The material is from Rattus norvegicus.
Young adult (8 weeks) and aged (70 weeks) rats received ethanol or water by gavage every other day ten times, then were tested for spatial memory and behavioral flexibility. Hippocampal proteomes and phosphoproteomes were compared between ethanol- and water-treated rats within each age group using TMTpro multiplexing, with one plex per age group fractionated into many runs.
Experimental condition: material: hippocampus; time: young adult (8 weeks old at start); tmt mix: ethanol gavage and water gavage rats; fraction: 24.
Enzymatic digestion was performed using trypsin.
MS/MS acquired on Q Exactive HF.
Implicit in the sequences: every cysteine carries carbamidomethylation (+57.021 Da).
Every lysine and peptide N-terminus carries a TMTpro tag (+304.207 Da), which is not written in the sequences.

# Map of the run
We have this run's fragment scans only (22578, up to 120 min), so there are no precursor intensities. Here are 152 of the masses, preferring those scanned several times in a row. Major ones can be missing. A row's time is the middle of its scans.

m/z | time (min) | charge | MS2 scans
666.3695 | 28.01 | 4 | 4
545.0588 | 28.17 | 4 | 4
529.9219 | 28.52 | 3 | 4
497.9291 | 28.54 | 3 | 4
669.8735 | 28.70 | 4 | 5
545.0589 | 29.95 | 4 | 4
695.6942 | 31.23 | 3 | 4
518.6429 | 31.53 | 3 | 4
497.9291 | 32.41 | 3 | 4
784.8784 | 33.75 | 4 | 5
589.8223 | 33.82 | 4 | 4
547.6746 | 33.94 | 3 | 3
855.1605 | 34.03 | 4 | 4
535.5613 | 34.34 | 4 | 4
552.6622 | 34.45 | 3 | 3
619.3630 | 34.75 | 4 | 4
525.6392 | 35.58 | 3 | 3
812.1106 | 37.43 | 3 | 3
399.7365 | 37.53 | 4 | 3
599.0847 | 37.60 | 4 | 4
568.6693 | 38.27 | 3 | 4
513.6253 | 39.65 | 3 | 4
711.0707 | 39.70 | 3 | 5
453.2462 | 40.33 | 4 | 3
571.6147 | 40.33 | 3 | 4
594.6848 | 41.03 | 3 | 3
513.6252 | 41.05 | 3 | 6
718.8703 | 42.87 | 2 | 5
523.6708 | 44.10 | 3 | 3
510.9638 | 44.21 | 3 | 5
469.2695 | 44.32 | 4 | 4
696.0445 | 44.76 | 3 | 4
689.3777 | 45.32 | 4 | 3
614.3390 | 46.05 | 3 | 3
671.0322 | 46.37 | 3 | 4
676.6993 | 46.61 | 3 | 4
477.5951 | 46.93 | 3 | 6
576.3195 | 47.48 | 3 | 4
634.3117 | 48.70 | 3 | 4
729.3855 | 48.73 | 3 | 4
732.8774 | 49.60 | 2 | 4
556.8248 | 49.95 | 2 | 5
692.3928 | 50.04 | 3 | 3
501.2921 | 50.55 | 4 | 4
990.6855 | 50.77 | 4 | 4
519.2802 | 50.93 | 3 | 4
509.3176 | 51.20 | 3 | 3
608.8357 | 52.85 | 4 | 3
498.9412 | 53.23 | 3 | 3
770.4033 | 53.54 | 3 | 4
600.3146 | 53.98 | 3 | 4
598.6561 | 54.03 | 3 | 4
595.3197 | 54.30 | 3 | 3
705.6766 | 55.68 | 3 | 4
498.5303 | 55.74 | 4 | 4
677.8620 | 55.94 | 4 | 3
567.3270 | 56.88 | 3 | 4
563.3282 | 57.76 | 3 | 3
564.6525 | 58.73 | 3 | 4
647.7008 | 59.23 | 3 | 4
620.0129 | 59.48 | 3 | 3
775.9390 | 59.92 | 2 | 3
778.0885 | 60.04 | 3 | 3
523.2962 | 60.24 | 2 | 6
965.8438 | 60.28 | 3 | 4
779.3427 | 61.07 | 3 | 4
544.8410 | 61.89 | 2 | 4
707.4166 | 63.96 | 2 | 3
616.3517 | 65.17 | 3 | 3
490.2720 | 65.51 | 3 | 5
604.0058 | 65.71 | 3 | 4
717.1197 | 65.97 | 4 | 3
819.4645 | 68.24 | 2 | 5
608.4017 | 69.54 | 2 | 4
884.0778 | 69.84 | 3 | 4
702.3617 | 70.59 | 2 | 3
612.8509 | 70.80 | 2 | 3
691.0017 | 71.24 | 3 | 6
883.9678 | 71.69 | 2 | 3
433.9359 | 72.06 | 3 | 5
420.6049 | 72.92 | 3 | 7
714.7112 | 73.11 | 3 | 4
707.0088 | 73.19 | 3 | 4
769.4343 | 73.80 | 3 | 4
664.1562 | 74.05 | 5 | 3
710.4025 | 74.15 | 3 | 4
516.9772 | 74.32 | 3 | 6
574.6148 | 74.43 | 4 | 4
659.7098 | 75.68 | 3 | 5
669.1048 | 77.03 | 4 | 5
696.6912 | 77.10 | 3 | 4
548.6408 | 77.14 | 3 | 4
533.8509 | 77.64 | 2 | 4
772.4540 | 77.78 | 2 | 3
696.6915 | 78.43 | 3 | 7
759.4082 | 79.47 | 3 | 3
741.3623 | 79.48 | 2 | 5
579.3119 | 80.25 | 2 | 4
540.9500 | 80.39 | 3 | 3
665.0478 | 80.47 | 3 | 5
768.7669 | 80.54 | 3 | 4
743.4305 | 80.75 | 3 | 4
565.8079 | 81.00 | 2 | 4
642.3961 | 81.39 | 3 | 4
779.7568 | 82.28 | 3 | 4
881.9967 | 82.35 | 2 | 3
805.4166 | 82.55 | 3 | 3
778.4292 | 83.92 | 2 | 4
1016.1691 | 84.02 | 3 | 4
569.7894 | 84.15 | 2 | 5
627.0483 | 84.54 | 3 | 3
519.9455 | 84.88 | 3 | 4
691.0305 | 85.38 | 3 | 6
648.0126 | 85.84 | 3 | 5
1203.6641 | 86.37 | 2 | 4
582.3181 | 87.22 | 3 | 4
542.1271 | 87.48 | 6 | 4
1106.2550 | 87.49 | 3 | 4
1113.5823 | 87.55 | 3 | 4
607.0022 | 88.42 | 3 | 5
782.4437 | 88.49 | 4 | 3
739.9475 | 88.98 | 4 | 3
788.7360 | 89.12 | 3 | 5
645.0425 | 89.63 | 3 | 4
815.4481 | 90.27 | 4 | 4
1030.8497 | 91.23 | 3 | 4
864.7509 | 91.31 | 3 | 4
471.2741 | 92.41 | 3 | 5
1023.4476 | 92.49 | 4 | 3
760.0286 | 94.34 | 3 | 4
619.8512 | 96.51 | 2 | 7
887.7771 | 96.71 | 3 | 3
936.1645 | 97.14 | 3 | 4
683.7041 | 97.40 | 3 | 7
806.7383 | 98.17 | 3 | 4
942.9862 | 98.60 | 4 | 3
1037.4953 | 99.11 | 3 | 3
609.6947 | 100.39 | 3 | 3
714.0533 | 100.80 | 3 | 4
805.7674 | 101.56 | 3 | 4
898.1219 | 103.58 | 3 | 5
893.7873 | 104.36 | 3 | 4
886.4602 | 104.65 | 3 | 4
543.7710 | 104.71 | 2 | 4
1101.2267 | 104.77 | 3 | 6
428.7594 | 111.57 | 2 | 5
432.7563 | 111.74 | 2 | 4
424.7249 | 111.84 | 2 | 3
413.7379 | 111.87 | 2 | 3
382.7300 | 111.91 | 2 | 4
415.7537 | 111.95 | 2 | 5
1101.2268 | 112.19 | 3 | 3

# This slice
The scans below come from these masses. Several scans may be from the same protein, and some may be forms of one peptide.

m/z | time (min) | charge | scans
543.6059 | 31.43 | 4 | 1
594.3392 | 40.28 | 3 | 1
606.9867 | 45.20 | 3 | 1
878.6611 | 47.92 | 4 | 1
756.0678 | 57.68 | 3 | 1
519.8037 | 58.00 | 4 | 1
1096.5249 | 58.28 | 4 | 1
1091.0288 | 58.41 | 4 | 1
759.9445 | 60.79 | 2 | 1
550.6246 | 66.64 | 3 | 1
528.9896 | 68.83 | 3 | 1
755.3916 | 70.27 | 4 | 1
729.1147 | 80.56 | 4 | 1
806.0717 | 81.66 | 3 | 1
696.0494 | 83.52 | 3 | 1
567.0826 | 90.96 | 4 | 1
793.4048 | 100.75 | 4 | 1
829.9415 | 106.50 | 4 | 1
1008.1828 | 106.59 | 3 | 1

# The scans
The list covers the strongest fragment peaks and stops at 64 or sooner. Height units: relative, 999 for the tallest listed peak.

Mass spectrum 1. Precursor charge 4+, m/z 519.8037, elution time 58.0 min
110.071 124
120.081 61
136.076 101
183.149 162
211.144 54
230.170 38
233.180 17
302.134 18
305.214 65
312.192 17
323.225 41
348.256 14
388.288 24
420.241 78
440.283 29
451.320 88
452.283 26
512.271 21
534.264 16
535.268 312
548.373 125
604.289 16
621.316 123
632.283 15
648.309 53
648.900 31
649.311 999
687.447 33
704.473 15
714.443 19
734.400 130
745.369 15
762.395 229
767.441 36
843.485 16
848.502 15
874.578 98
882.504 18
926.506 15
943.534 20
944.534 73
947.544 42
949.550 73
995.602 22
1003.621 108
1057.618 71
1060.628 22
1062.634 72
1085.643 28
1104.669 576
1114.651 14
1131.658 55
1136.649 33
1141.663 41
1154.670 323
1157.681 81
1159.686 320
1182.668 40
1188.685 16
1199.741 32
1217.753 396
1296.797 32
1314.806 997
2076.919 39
Call: DDNLPLTEAVRPK
Probability: 0.99
Peak identities: internal LP-CO at 183.149 | internal LP at 211.144 | internal TEA at 302.134 | tag ion at 305.214 | internal PLT at 312.192 | b1 at 420.241 | y1 at 451.320 | internal PLTEA at 512.271 | b2 at 535.268 | y2 at 548.373 | a3 at 621.316 | b3-NH3 at 632.283 | y9-H2O++ at 648.900 | b3 at 649.311 | y3-NH3 at 687.447 | y3 at 704.473 | y10++ at 714.443 | a4 at 734.400 | b4-NH3 at 745.369 | b4 at 762.395 | y5 at 874.578 | y6 at 1003.621 | y7 at 1104.669 | y8-H2O at 1199.741 | y8 at 1217.753 | y9-H2O at 1296.797 | y9 at 1314.806

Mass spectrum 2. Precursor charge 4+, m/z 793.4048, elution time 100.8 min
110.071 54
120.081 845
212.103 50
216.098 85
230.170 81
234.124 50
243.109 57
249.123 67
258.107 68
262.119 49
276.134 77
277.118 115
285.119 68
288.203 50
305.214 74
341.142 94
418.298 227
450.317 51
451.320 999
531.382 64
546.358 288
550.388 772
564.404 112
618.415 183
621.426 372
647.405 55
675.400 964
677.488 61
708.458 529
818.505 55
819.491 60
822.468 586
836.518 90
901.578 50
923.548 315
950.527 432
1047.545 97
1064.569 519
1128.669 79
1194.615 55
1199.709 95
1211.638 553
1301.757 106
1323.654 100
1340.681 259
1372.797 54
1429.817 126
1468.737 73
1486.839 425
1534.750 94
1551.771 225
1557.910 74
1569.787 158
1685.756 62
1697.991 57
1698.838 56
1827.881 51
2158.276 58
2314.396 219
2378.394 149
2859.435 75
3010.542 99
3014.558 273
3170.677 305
Call: LQEFQNFEQTFEECISQSAVK
Probability: 0.99
Peak identities: imm(F) at 120.081 | internal SQ at 216.098 | internal NF-CO at 234.124 | internal QN at 243.109 | internal TF at 249.123 | internal QE at 258.107 | internal NF at 262.119 | internal FQ at 276.134 | internal EF at 277.118 | tag ion at 305.214 | b1 at 418.298 | y1 at 451.320 | b2 at 546.358 | y2 at 550.388 | y3 at 621.426 | a3 at 647.405 | b3 at 675.400 | y4 at 708.458 | y5-H2O at 818.505 | y5-NH3 at 819.491 | b4 at 822.468 | y5 at 836.518 | y6 at 923.548 | b5 at 950.527 | b6-NH3 at 1047.545 | b6 at 1064.569 | b7-NH3 at 1194.615 | b7 at 1211.638 | b8-NH3 at 1323.654 | b8 at 1340.681 | b9 at 1468.737 | b10-H2O at 1551.771 | b10 at 1569.787 | b11-H2O at 1698.838 | b12-H2O at 1827.881

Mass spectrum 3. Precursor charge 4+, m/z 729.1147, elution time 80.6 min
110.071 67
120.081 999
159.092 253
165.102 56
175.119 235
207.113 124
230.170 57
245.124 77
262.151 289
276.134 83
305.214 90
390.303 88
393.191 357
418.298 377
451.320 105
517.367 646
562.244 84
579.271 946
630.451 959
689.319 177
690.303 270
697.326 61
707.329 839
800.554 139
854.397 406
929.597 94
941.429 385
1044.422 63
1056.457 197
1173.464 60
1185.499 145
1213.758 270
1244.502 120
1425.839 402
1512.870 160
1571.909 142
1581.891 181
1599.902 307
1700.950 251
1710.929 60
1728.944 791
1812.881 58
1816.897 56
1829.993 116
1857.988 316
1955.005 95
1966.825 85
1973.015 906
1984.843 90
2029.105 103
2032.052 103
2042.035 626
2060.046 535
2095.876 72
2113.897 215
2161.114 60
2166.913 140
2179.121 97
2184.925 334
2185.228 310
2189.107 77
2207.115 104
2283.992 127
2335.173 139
Call: IVLVAEQRPDSSEEDSFQWMSR
Probability: 0.99
Peak identities: imm(F) at 120.081 | imm(W) at 159.092 | y1 at 175.119 | y2-NH3 at 245.124 | y2 at 262.151 | internal FQ at 276.134 | tag ion at 305.214 | a1 at 390.303 | y3 at 393.191 | b1 at 418.298 | b2 at 517.367 | y4-NH3 at 562.244 | y4 at 579.271 | b3 at 630.451 | y5-H2O at 689.319 | y5-NH3 at 690.303 | y5 at 707.329 | b5 at 800.554 | y6 at 854.397 | b6 at 929.597 | y7 at 941.429 | y8 at 1056.457 | y9 at 1185.499 | b8 at 1213.758 | b10 at 1425.839 | b11 at 1512.870 | a12 at 1571.909 | b12-H2O at 1581.891 | b12 at 1599.902 | a13 at 1700.950 | b13-H2O at 1710.929 | b13 at 1728.944 | a14 at 1829.993 | b14 at 1857.988 | b15-H2O at 1955.005 | y16-H2O at 1966.825 | b15 at 1973.015 | y16 at 1984.843 | a16 at 2032.052 | b16-H2O at 2042.035 | b16 at 2060.046 | y17-H2O at 2095.876 | y17 at 2113.897 | y18-H2O at 2166.913 | a17 at 2179.121 | y18 at 2184.925 | b17-H2O at 2189.107 | b17 at 2207.115 | y19 at 2283.992 | b18 at 2335.173

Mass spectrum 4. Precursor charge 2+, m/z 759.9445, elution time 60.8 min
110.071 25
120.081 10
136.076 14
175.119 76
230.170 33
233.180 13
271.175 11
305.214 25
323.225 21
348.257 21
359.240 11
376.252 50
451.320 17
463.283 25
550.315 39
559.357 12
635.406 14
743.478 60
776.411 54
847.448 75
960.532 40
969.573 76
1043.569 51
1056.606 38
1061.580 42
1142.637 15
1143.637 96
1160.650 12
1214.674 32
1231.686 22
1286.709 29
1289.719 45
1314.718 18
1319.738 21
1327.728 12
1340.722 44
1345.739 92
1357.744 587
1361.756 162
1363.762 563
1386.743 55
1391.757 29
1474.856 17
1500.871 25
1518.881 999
Call: ASSPEALTVAIR
Probability: 0.99
Peak identities: y1 at 175.119 | y2-NH3 at 271.175 | tag ion at 305.214 | a1 at 348.257 | y3 at 359.240 | b1 at 376.252 | b2 at 463.283 | b3 at 550.315 | y5 at 559.357 | y7 at 743.478 | b5 at 776.411 | b6 at 847.448 | b7 at 960.532 | y9 at 969.573 | b8-H2O at 1043.569 | y10 at 1056.606 | b8 at 1061.580 | b9-H2O at 1142.637 | y11 at 1143.637 | b9 at 1160.650 | b10 at 1231.686 | p at 1518.881

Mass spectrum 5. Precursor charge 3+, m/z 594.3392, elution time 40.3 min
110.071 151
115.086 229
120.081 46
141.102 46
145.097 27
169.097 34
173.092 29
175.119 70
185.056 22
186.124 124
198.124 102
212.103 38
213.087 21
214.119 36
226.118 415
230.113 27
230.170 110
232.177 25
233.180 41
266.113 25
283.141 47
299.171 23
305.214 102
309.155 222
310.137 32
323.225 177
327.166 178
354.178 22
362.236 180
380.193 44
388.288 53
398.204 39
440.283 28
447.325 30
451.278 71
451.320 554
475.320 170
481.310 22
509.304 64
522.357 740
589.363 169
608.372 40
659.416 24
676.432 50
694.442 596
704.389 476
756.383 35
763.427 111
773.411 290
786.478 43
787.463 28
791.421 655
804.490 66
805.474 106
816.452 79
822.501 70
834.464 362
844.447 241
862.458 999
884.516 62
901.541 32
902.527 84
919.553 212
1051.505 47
Call: GLNDSAPQTAAK
Probability: 0.99
Peak identities: internal AP-CO at 141.102 | internal TA-CO at 145.097 | internal AP at 169.097 | internal TA at 173.092 | internal PQ-CO at 198.124 | internal QT-H2O at 212.103 | internal PQ at 226.118 | internal QT at 230.113 | tag ion at 305.214 | internal PQT-H2O at 309.155 | internal PQT at 327.166 | b1 at 362.236 | internal APQT at 398.204 | a2 at 447.325 | y6-H2O++ at 451.278 | y1 at 451.320 | b2 at 475.320 | y2 at 522.357 | b3 at 589.363 | y4-H2O at 676.432 | y4 at 694.442 | b4 at 704.389 | a5 at 763.427 | b5-H2O at 773.411 | b5 at 791.421 | y5-H2O at 804.490 | y5-NH3 at 805.474 | y5 at 822.501 | a6 at 834.464 | b6-H2O at 844.447 | b6 at 862.458 | y6-H2O at 901.541 | y6-NH3 at 902.527 | y6 at 919.553

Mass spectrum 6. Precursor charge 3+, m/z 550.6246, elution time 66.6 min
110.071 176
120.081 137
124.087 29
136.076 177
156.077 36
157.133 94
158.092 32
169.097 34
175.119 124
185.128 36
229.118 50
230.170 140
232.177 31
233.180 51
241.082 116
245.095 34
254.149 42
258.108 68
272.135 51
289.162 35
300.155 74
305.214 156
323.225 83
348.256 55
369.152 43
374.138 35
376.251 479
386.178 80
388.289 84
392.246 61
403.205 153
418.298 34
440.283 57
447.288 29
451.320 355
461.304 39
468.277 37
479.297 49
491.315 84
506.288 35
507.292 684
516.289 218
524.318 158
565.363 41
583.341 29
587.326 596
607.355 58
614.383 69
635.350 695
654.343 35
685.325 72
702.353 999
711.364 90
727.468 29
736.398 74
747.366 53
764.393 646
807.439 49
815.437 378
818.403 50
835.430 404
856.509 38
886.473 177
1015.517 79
Call: AMQEAIDAINNR
Probability: 0.99
Peak identities: internal AI-CO at 157.133 | y1-NH3 at 158.092 | y1 at 175.119 | internal AI at 185.128 | internal ID at 229.118 | internal QE at 258.108 | y2-NH3 at 272.135 | y2 at 289.162 | internal AID at 300.155 | tag ion at 305.214 | a1 at 348.256 | b1 at 376.251 | y3-NH3 at 386.178 | y3 at 403.205 | a2 at 479.297 | b2 at 507.292 | y4 at 516.289 | y5 at 587.326 | a3 at 607.355 | b3 at 635.350 | y6-NH3 at 685.325 | y6 at 702.353 | a4 at 736.398 | b4-NH3 at 747.366 | b4 at 764.393 | a5 at 807.439 | y7 at 815.437 | b5-NH3 at 818.403 | b5 at 835.430 | y8 at 886.473 | y9 at 1015.517

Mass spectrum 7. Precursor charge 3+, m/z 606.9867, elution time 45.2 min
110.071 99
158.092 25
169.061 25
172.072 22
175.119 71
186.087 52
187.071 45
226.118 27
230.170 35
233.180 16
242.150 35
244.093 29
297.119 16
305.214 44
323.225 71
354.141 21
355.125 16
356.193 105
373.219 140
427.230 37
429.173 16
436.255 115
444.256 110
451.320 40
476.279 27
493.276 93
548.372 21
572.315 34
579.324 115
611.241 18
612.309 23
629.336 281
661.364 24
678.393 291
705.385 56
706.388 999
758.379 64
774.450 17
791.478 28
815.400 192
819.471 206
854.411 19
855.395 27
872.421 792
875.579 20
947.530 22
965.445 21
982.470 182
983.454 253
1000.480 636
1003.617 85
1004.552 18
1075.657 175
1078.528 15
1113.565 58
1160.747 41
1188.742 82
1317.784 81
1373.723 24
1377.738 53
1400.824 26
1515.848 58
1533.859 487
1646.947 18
Call: MGNVIQGGEGQAPTR
Probability: 0.99
Peak identities: y1-NH3 at 158.092 | internal GE-H2O at 169.061 | internal GN at 172.072 | y1 at 175.119 | internal QG at 186.087 | internal GE at 187.071 | internal IQ at 242.150 | internal GGE at 244.093 | tag ion at 305.214 | y3-NH3 at 356.193 | y3 at 373.219 | y4-NH3 at 427.230 | b1 at 436.255 | y4 at 444.256 | b2 at 493.276 | y5 at 572.315 | a3 at 579.324 | y6-NH3 at 612.309 | y6 at 629.336 | a4 at 678.393 | b4 at 706.388 | y7 at 758.379 | a5 at 791.478 | y8 at 815.400 | b5 at 819.471 | y9-H2O at 854.411 | y9-NH3 at 855.395 | y9 at 872.421 | b6 at 947.530 | y10-H2O at 982.470 | y10-NH3 at 983.454 | y10 at 1000.480 | b7 at 1004.552 | y11 at 1113.565

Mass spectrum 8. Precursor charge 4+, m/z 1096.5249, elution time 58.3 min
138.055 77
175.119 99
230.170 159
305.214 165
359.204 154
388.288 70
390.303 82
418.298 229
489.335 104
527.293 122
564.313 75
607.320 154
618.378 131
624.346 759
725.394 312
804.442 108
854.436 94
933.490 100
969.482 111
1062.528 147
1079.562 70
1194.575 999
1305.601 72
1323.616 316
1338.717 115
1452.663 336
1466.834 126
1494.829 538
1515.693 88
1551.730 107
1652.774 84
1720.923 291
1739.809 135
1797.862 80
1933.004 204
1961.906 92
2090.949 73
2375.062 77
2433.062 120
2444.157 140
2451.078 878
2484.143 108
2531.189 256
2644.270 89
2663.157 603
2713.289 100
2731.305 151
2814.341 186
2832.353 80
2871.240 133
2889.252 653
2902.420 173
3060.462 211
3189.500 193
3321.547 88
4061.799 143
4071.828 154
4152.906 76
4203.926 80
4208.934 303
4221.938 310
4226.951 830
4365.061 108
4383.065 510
Call: LAEGEEEKPEPDGSSEESISTVEEPENETPPAPSR plus a sodium ion in place of a proton (+21.982 Da), site not determined
Probability: 0.90
Peak identities: y1 at 175.119 | tag ion at 305.214 | y3 at 359.204 | a1 at 390.303 | b1 at 418.298 | b2 at 489.335 | y5 at 527.293 | y6-NH3 at 607.320 | b3 at 618.378 | y6 at 624.346 | y7 at 725.394 | b5 at 804.442 | y8 at 854.436 | b6 at 933.490 | b7 at 1062.528 | y11 at 1194.575 | y12-H2O at 1305.601 | y12 at 1323.616 | y13 at 1452.663 | a8 at 1466.834 | b8 at 1494.829 | y14 at 1551.730 | y15 at 1652.774 | b10 at 1720.923 | y16 at 1739.809 | b12 at 1933.004 | y19 at 2090.949 | y23-H2O at 2433.062 | b17 at 2444.157 | y23 at 2451.078 | b18 at 2531.189 | b19 at 2644.270 | y25 at 2663.157 | b20-H2O at 2713.289 | b20 at 2731.305 | b21-H2O at 2814.341 | b21 at 2832.353 | y27-H2O at 2871.240 | y27 at 2889.252 | b23 at 3060.462 | b24 at 3189.500 | y28 at 3321.547 | b34 at 4208.934 | p at 4383.065

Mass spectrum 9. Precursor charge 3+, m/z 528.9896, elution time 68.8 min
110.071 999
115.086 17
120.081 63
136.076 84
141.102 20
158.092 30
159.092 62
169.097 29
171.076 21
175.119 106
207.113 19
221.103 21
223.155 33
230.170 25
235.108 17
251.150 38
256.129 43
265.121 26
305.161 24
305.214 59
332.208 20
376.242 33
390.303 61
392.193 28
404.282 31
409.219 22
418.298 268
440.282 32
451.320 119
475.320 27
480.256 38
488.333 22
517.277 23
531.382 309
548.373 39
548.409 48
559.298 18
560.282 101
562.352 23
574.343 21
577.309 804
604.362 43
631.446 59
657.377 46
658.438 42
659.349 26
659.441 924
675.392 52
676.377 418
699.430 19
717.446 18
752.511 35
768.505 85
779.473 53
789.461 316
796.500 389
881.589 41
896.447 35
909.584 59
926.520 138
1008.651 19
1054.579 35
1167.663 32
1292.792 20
Call: IIQHLVPASFR
Probability: 0.99
Peak identities: imm(H) at 110.071 | imm(F) at 120.081 | internal PA-CO at 141.102 | y1-NH3 at 158.092 | internal PA at 169.097 | y1 at 175.119 | internal SF-CO at 207.113 | internal HL-CO at 223.155 | internal SF at 235.108 | internal HL at 251.150 | internal PAS at 256.129 | y2-NH3 at 305.161 | tag ion at 305.214 | a1 at 390.303 | y3-NH3 at 392.193 | y3 at 409.219 | b1 at 418.298 | y4 at 480.256 | b2 at 531.382 | y5-H2O at 559.298 | y5-NH3 at 560.282 | y5 at 577.309 | a3 at 631.446 | y6-NH3 at 659.349 | b3 at 659.441 | y6 at 676.377 | a4 at 768.505 | b4-NH3 at 779.473 | y7 at 789.461 | b4 at 796.500 | a5 at 881.589 | b5 at 909.584 | y8 at 926.520 | b6 at 1008.651 | y9 at 1054.579 | y10 at 1167.663

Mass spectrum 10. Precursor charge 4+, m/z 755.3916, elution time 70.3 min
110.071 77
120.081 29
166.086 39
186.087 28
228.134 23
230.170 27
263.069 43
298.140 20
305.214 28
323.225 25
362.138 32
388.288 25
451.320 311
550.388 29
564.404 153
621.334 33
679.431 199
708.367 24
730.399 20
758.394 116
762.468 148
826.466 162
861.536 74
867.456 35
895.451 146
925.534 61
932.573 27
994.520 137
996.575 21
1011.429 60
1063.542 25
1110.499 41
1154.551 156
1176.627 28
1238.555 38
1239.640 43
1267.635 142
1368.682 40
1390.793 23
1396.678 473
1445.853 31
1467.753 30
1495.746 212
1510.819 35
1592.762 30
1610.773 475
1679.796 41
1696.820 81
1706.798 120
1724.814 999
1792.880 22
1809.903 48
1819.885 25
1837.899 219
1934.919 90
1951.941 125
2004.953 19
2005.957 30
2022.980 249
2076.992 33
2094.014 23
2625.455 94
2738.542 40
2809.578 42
Call: AGGMHHVCIEVDNINAAVM[Oxidation]DLK
Probability: 0.99
Peak identities: imm(H) at 110.071 | internal NA at 186.087 | internal NI at 228.134 | internal M[Oxidation]D at 263.069 | tag ion at 305.214 | internal VM[Oxidation]D at 362.138 | y1 at 451.320 | y2 at 564.404 | b4 at 621.334 | y3 at 679.431 | a5 at 730.399 | b5 at 758.394 | y4-CH4SO at 762.468 | y4 at 826.466 | y5-CH4SO at 861.536 | y13-H2O++ at 867.456 | b6 at 895.451 | y5 at 925.534 | y6-CH4SO at 932.573 | b7 at 994.520 | y6 at 996.575 | b8 at 1154.551 | a9 at 1239.640 | b9 at 1267.635 | a10 at 1368.682 | b10 at 1396.678 | a11 at 1467.753 | b11 at 1495.746 | b12-H2O at 1592.762 | b12 at 1610.773 | a13 at 1696.820 | b13-H2O at 1706.798 | b13 at 1724.814 | a14 at 1809.903 | b14-H2O at 1819.885 | b14 at 1837.899 | b15-NH3 at 1934.919 | b15 at 1951.941 | b16-H2O at 2004.953 | b16-NH3 at 2005.957 | b16 at 2022.980 | b17-NH3 at 2076.992 | b17 at 2094.014

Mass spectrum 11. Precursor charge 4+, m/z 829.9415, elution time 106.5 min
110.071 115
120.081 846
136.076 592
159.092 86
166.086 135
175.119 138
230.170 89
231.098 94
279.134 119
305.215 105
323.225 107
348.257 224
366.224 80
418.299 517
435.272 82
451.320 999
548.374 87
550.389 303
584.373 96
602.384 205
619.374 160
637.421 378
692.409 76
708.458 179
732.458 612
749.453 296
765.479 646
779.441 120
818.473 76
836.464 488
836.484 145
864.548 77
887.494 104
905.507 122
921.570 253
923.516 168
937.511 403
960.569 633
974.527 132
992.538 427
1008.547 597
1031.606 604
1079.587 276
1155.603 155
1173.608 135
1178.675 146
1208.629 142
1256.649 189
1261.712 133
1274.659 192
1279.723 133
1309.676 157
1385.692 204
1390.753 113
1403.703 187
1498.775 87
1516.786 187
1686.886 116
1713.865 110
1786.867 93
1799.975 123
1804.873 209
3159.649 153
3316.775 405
Call: LPSFSSSYTELQCIMYALGVGASVK
Probability: 0.99
Peak identities: imm(F) at 120.081 | imm(Y) at 136.076 | internal TE at 231.098 | tag ion at 305.215 | b1 at 418.299 | y1 at 451.320 | y2 at 550.389 | b3-H2O at 584.373 | b3 at 602.384 | y3 at 637.421 | y4 at 708.458 | b4 at 749.453 | y5 at 765.479 | b5-H2O at 818.473 | b5 at 836.484 | y6 at 864.548 | b6-H2O at 905.507 | y7 at 921.570 | b6 at 923.516 | b7-H2O at 992.538 | b8-H2O at 1155.603 | b8 at 1173.608 | b9-H2O at 1256.649 | b9 at 1274.659 | b10-H2O at 1385.692 | b10 at 1403.703 | b11-H2O at 1498.775 | b11 at 1516.786 | b13-H2O at 1786.867 | b13 at 1804.873

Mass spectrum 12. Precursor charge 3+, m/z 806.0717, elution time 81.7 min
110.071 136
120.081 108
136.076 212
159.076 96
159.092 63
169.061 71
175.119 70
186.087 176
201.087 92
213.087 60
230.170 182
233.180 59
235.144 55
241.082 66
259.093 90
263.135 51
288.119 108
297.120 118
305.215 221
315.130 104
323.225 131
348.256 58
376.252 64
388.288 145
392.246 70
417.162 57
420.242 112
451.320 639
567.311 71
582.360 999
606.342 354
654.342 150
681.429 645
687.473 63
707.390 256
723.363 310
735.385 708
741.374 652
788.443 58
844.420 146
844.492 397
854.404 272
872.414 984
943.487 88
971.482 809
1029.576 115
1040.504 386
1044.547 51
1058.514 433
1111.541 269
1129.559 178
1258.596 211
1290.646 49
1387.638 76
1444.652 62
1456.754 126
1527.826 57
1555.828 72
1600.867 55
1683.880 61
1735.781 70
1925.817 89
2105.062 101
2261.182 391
Call: DFSSMVSAEEGQYVMK
Probability: 0.99
Peak identities: imm(F) at 120.081 | imm(Y) at 136.076 | internal SA at 159.076 | internal GQ at 186.087 | internal AE at 201.087 | internal EE-H2O at 241.082 | internal EE at 259.093 | internal SAE at 288.119 | internal EGQ-H2O at 297.120 | tag ion at 305.215 | internal EGQ at 315.130 | a1 at 392.246 | internal SAEE at 417.162 | b1 at 420.242 | y1 at 451.320 | b2 at 567.311 | y2 at 582.360 | b3 at 654.342 | y3 at 681.429 | y10++ at 723.363 | b4 at 741.374 | a5 at 844.420 | y4 at 844.492 | b5-H2O at 854.404 | b5 at 872.414 | a6 at 943.487 | b6 at 971.482 | y6 at 1029.576 | b7-H2O at 1040.504 | b7 at 1058.514 | b8-H2O at 1111.541 | b8 at 1129.559 | b9 at 1258.596 | b10 at 1387.638 | b11 at 1444.652 | b13 at 1735.781

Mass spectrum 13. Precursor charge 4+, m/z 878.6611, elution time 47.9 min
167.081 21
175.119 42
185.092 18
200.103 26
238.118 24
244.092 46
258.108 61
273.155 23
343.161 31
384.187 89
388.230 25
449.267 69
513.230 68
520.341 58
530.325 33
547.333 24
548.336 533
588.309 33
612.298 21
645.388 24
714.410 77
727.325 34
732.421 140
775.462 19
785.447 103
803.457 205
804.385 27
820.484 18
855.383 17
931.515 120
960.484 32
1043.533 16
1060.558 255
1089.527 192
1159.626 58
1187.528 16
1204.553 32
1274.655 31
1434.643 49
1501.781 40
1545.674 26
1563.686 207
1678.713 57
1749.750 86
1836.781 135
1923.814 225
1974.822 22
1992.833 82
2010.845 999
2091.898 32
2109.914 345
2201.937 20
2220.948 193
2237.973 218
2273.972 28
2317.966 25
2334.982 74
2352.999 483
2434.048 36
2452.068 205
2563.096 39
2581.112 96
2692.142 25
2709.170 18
Call: GSVPSAQEVDQVSSSADETEDERSEAENVR
Probability: 0.99
Peak identities: internal PS-H2O at 167.081 | y1 at 175.119 | internal PS at 185.092 | internal AQ at 200.103 | internal DQ at 244.092 | internal QE at 258.108 | internal VDQ at 343.161 | internal PSAQ at 384.187 | y3 at 388.230 | b2 at 449.267 | internal PSAQE at 513.230 | a3 at 520.341 | b3-H2O at 530.325 | b3 at 548.336 | y5 at 588.309 | internal PSAQEV at 612.298 | b4 at 645.388 | b5-H2O at 714.410 | b5 at 732.421 | a6 at 775.462 | b6-H2O at 785.447 | b6 at 803.457 | y7 at 804.385 | b7 at 931.515 | y8 at 960.484 | b8-NH3 at 1043.533 | b8 at 1060.558 | y9 at 1089.527 | b9 at 1159.626 | y10-NH3 at 1187.528 | y10 at 1204.553 | b10 at 1274.655 | y12 at 1434.643 | b12 at 1501.781 | y13-H2O at 1545.674 | y13 at 1563.686 | y14 at 1678.713 | y15 at 1749.750 | y16 at 1836.781 | y17 at 1923.814 | y18-H2O at 1992.833 | y18 at 2010.845 | y19-H2O at 2091.898 | y19 at 2109.914 | y20-NH3 at 2220.948 | y20 at 2237.973 | y21-H2O at 2334.982 | y21 at 2352.999 | y22-H2O at 2434.048 | y22 at 2452.068 | y23-H2O at 2563.096 | y23 at 2581.112 | y24-NH3 at 2692.142 | y24 at 2709.170

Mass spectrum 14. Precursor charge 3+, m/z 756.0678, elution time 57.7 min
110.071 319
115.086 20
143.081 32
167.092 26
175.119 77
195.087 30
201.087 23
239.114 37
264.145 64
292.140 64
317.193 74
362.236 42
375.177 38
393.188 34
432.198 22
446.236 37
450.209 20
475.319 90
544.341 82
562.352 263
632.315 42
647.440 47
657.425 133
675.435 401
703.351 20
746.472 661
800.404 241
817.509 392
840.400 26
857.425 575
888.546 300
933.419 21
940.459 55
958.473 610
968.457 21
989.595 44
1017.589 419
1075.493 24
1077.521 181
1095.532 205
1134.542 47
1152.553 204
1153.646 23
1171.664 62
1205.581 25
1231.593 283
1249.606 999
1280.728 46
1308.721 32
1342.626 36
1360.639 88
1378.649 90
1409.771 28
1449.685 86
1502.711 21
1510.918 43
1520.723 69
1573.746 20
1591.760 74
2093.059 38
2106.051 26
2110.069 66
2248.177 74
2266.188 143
Call: GISIAAAEPGHTGPAWEAAR
Probability: 0.99
Peak identities: imm(H) at 110.071 | internal AA-CO at 115.086 | internal AA at 143.081 | internal GH-CO at 167.092 | y1 at 175.119 | internal GH at 195.087 | internal AE at 201.087 | internal HT at 239.114 | internal PGH at 292.140 | y3 at 317.193 | b1 at 362.236 | internal PGHT at 393.188 | y4 at 446.236 | internal PGHTG at 450.209 | b2 at 475.319 | b3-H2O at 544.341 | b3 at 562.352 | y5 at 632.315 | a4 at 647.440 | b4-H2O at 657.425 | b4 at 675.435 | y6 at 703.351 | b5 at 746.472 | y7 at 800.404 | b6 at 817.509 | y8-NH3 at 840.400 | y8 at 857.425 | b7 at 888.546 | y9-H2O at 940.459 | y9 at 958.473 | a8 at 989.595 | b8 at 1017.589 | y10-H2O at 1077.521 | y10 at 1095.532 | y11-H2O at 1134.542 | y11 at 1152.553 | b10-H2O at 1153.646 | b10 at 1171.664 | y12-H2O at 1231.593 | y12 at 1249.606 | a11 at 1280.728 | b11 at 1308.721 | y13-H2O at 1360.639 | y13 at 1378.649 | b12 at 1409.771 | y14 at 1449.685 | y15-H2O at 1502.711 | y15 at 1520.723 | y16-H2O at 1573.746 | y16 at 1591.760 | p at 2266.188

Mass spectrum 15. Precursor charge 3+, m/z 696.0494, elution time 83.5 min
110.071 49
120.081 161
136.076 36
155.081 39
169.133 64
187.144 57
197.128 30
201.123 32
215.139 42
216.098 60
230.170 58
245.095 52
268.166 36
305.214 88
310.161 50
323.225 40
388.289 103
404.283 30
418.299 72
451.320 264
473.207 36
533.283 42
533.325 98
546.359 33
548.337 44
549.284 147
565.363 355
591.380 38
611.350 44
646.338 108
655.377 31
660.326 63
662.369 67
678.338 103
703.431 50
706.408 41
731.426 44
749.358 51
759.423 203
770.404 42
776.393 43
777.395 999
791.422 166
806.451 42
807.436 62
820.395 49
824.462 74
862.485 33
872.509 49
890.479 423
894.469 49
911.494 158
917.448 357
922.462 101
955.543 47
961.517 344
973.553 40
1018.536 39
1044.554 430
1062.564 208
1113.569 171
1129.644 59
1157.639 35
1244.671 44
Call: LDEDLATLSQMNK
Probability: 0.99
Peak identities: internal TL-CO at 187.144 | internal TL-H2O at 197.128 | internal LS at 201.123 | internal TL at 215.139 | internal SQ at 216.098 | tag ion at 305.214 | b1 at 418.299 | y1 at 451.320 | b2 at 533.325 | y2-NH3 at 548.337 | y2 at 565.363 | y9++ at 655.377 | b3 at 662.369 | b4 at 777.395 | y4-H2O at 806.451 | y4-NH3 at 807.436 | y4 at 824.462 | a5 at 862.485 | b5 at 890.479 | y5-NH3 at 894.469 | y5 at 911.494 | b6 at 961.517 | b7-H2O at 1044.554 | b7 at 1062.564 | b8-H2O at 1157.639 | b9-H2O at 1244.671

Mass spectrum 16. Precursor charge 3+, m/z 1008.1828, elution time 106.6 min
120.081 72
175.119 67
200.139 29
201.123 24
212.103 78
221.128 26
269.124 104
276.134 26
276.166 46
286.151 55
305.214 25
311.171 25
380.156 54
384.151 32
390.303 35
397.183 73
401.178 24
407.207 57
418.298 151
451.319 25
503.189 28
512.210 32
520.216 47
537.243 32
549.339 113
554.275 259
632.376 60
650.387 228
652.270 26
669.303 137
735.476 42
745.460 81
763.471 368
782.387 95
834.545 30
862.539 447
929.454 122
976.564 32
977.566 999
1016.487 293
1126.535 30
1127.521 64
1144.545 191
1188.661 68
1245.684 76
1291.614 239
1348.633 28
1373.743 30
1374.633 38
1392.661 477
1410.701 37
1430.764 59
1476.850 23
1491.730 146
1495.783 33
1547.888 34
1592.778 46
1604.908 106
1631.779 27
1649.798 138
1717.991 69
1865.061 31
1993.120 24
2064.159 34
Call: IMTLVDPNGQGTVTFQSFIDFMTR
Probability: 0.99
Peak identities: imm(F) at 120.081 | y1 at 175.119 | internal TV at 201.123 | internal PN at 212.103 | internal PNG at 269.124 | internal FQ at 276.134 | y2 at 276.166 | tag ion at 305.214 | internal DPNG at 384.151 | a1 at 390.303 | internal PNGQ at 397.183 | y3 at 407.207 | b1 at 418.298 | b2 at 549.339 | y4 at 554.275 | b3-H2O at 632.376 | b3 at 650.387 | y5-NH3 at 652.270 | y5 at 669.303 | a4 at 735.476 | b4-H2O at 745.460 | b4 at 763.471 | y6 at 782.387 | a5 at 834.545 | b5 at 862.539 | y7 at 929.454 | b6 at 977.566 | y8 at 1016.487 | y9-H2O at 1126.535 | y9-NH3 at 1127.521 | y9 at 1144.545 | b8 at 1188.661 | b9 at 1245.684 | y10 at 1291.614 | b10 at 1373.743 | y11 at 1392.661 | b11 at 1430.764 | y12 at 1491.730 | y13 at 1592.778 | y14-H2O at 1631.779 | y14 at 1649.798

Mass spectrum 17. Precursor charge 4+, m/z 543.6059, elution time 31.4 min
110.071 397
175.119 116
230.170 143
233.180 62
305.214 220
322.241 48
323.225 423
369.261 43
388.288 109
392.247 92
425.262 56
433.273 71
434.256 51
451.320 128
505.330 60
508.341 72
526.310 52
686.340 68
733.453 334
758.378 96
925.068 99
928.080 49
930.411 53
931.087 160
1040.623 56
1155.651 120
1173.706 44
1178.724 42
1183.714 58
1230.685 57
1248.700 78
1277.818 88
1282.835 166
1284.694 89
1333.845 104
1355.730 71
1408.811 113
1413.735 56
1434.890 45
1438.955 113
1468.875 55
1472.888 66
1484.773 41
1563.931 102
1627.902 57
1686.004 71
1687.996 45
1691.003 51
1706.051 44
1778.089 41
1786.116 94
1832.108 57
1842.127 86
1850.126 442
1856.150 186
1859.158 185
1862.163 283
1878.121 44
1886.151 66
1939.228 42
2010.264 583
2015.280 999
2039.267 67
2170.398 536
Call: KTPAKPQGK
Probability: 0.90
Peak identities: tag ion at 305.214 | b1++ at 369.261 | y1 at 451.320 | y2 at 508.341 | y4 at 733.453 | y7 at 1333.845 | y8 at 1434.890 | b5 at 1438.955

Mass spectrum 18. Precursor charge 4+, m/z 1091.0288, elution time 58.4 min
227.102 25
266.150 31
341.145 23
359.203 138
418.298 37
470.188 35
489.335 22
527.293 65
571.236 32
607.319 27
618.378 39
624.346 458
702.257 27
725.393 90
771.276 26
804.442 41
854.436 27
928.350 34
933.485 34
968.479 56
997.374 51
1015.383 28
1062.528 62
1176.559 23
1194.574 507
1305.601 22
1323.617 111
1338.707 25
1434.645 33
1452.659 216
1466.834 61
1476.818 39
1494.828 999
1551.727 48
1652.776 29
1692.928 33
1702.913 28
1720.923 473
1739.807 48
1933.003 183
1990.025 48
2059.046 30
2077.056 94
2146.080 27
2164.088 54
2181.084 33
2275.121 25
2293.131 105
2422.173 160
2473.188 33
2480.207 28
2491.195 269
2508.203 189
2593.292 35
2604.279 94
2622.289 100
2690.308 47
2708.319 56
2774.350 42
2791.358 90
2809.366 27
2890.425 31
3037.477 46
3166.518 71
Relative to scan 8, this peptide measures about 21.98 Da lighter. Recurring here: scan 8's y7, y8, y11, y12, y13, y14, y15 and y16. Shifted by that mass: scan 8's b17 to 2422.173, b19 to 2622.289.
Call: LAEGEEEKPEPDGSSEESISTVEEPENETPPAPSR
Probability: 0.99
Peak identities: internal PE at 227.102 | internal PPA at 266.150 | internal PEN at 341.145 | y3 at 359.203 | b1 at 418.298 | internal EPEN at 470.188 | b2 at 489.335 | y5 at 527.293 | internal PENET at 571.236 | y6-NH3 at 607.319 | b3 at 618.378 | y6 at 624.346 | y7 at 725.393 | b5 at 804.442 | y8 at 854.436 | b6 at 933.485 | y9 at 968.479 | b7 at 1062.528 | y11-H2O at 1176.559 | y11 at 1194.574 | y12-H2O at 1305.601 | y12 at 1323.617 | y13-H2O at 1434.645 | y13 at 1452.659 | a8 at 1466.834 | b8-H2O at 1476.818 | b8 at 1494.828 | y14 at 1551.727 | y15 at 1652.776 | a10 at 1692.928 | b10-H2O at 1702.913 | b10 at 1720.923 | y16 at 1739.807 | b12 at 1933.003 | b13 at 1990.025 | b14-H2O at 2059.046 | b14 at 2077.056 | b15-H2O at 2146.080 | b15 at 2164.088 | b16-H2O at 2275.121 | b16 at 2293.131 | b17 at 2422.173 | b18-H2O at 2491.195 | b19-H2O at 2604.279 | b19 at 2622.289

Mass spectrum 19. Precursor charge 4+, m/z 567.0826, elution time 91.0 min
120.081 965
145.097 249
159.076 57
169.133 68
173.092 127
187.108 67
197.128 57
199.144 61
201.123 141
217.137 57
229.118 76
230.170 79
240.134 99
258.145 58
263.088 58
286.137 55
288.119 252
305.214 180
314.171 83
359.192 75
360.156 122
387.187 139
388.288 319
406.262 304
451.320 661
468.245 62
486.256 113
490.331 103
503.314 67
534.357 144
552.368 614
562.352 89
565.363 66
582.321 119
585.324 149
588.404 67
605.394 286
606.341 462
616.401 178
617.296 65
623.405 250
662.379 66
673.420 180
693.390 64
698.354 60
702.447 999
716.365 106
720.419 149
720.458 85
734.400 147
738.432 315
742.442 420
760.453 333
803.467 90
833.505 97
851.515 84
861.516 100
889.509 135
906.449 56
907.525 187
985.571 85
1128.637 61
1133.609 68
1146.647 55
Call: unidentified

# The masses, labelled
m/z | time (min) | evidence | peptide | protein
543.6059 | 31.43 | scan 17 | KTPAKPQGK | Hp1bp3
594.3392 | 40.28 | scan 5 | GLNDSAPQTAAK | Btbd8
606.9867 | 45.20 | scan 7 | MGNVIQGGEGQAPTR | Acat1
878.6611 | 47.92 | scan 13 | GSVPSAQEVDQVSSSADETEDERSEAENVR | Btbd8
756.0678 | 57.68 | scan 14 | GISIAAAEPGHTGPAWEAAR | Spart
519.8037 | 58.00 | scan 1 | DDNLPLTEAVRPK | Syap1
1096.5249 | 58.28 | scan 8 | LAEGEEEKPEPDGSSEESISTVEEPENETPPAPSR with a sodium ion in place of a proton (+21.982 Da); the site is not settled | Hp1bp3
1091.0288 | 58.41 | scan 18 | LAEGEEEKPEPDGSSEESISTVEEPENETPPAPSR | Hp1bp3
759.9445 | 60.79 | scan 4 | ASSPEALTVAIR | Dip2a
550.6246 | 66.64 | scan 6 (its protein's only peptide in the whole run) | AMQEAIDAINNR | Kif21b (rests on one peptide)
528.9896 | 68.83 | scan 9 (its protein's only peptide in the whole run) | IIQHLVPASFR | Mcmbp (rests on one peptide)
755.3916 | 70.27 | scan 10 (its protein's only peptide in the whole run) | AGGMHHVCIEVDNINAAVM[Oxidation]DLK | Mcee (rests on one peptide)
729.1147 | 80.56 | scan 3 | IVLVAEQRPDSSEEDSFQWMSR | Dip2a
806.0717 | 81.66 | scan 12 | DFSSMVSAEEGQYVMK | Serpini1
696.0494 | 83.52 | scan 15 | LDEDLATLSQMNK | Arhgef17
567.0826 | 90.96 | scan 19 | no label | -
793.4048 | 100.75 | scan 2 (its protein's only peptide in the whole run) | LQEFQNFEQTFEECISQSAVK | Mfn1 (rests on one peptide)
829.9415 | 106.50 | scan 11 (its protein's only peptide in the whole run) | LPSFSSSYTELQCIMYALGVGASVK | Hsd17b4 (rests on one peptide)
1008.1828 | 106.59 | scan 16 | IMTLVDPNGQGTVTFQSFIDFMTR | Actn2

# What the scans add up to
- Scans 3 and 4: 2 peptides of Disco-interacting protein 2 homolog A (Dip2a, F1LZ43). These scans cover residues 657-668 and 845-866 of its 1571 residues.
- Scans 5 and 13: 2 peptides of BTB/POZ domain-containing protein 8 (Btbd8, D4A0X3). These scans cover residues 809-820 and 1324-1353 of its 1749 residues.
- Scans 8, 17 and 18: 2 peptides of Heterochromatin protein 1-binding protein 3 (Hp1bp3, Q6P747). These scans cover residues 57-91 and 459-467 of its 553 residues.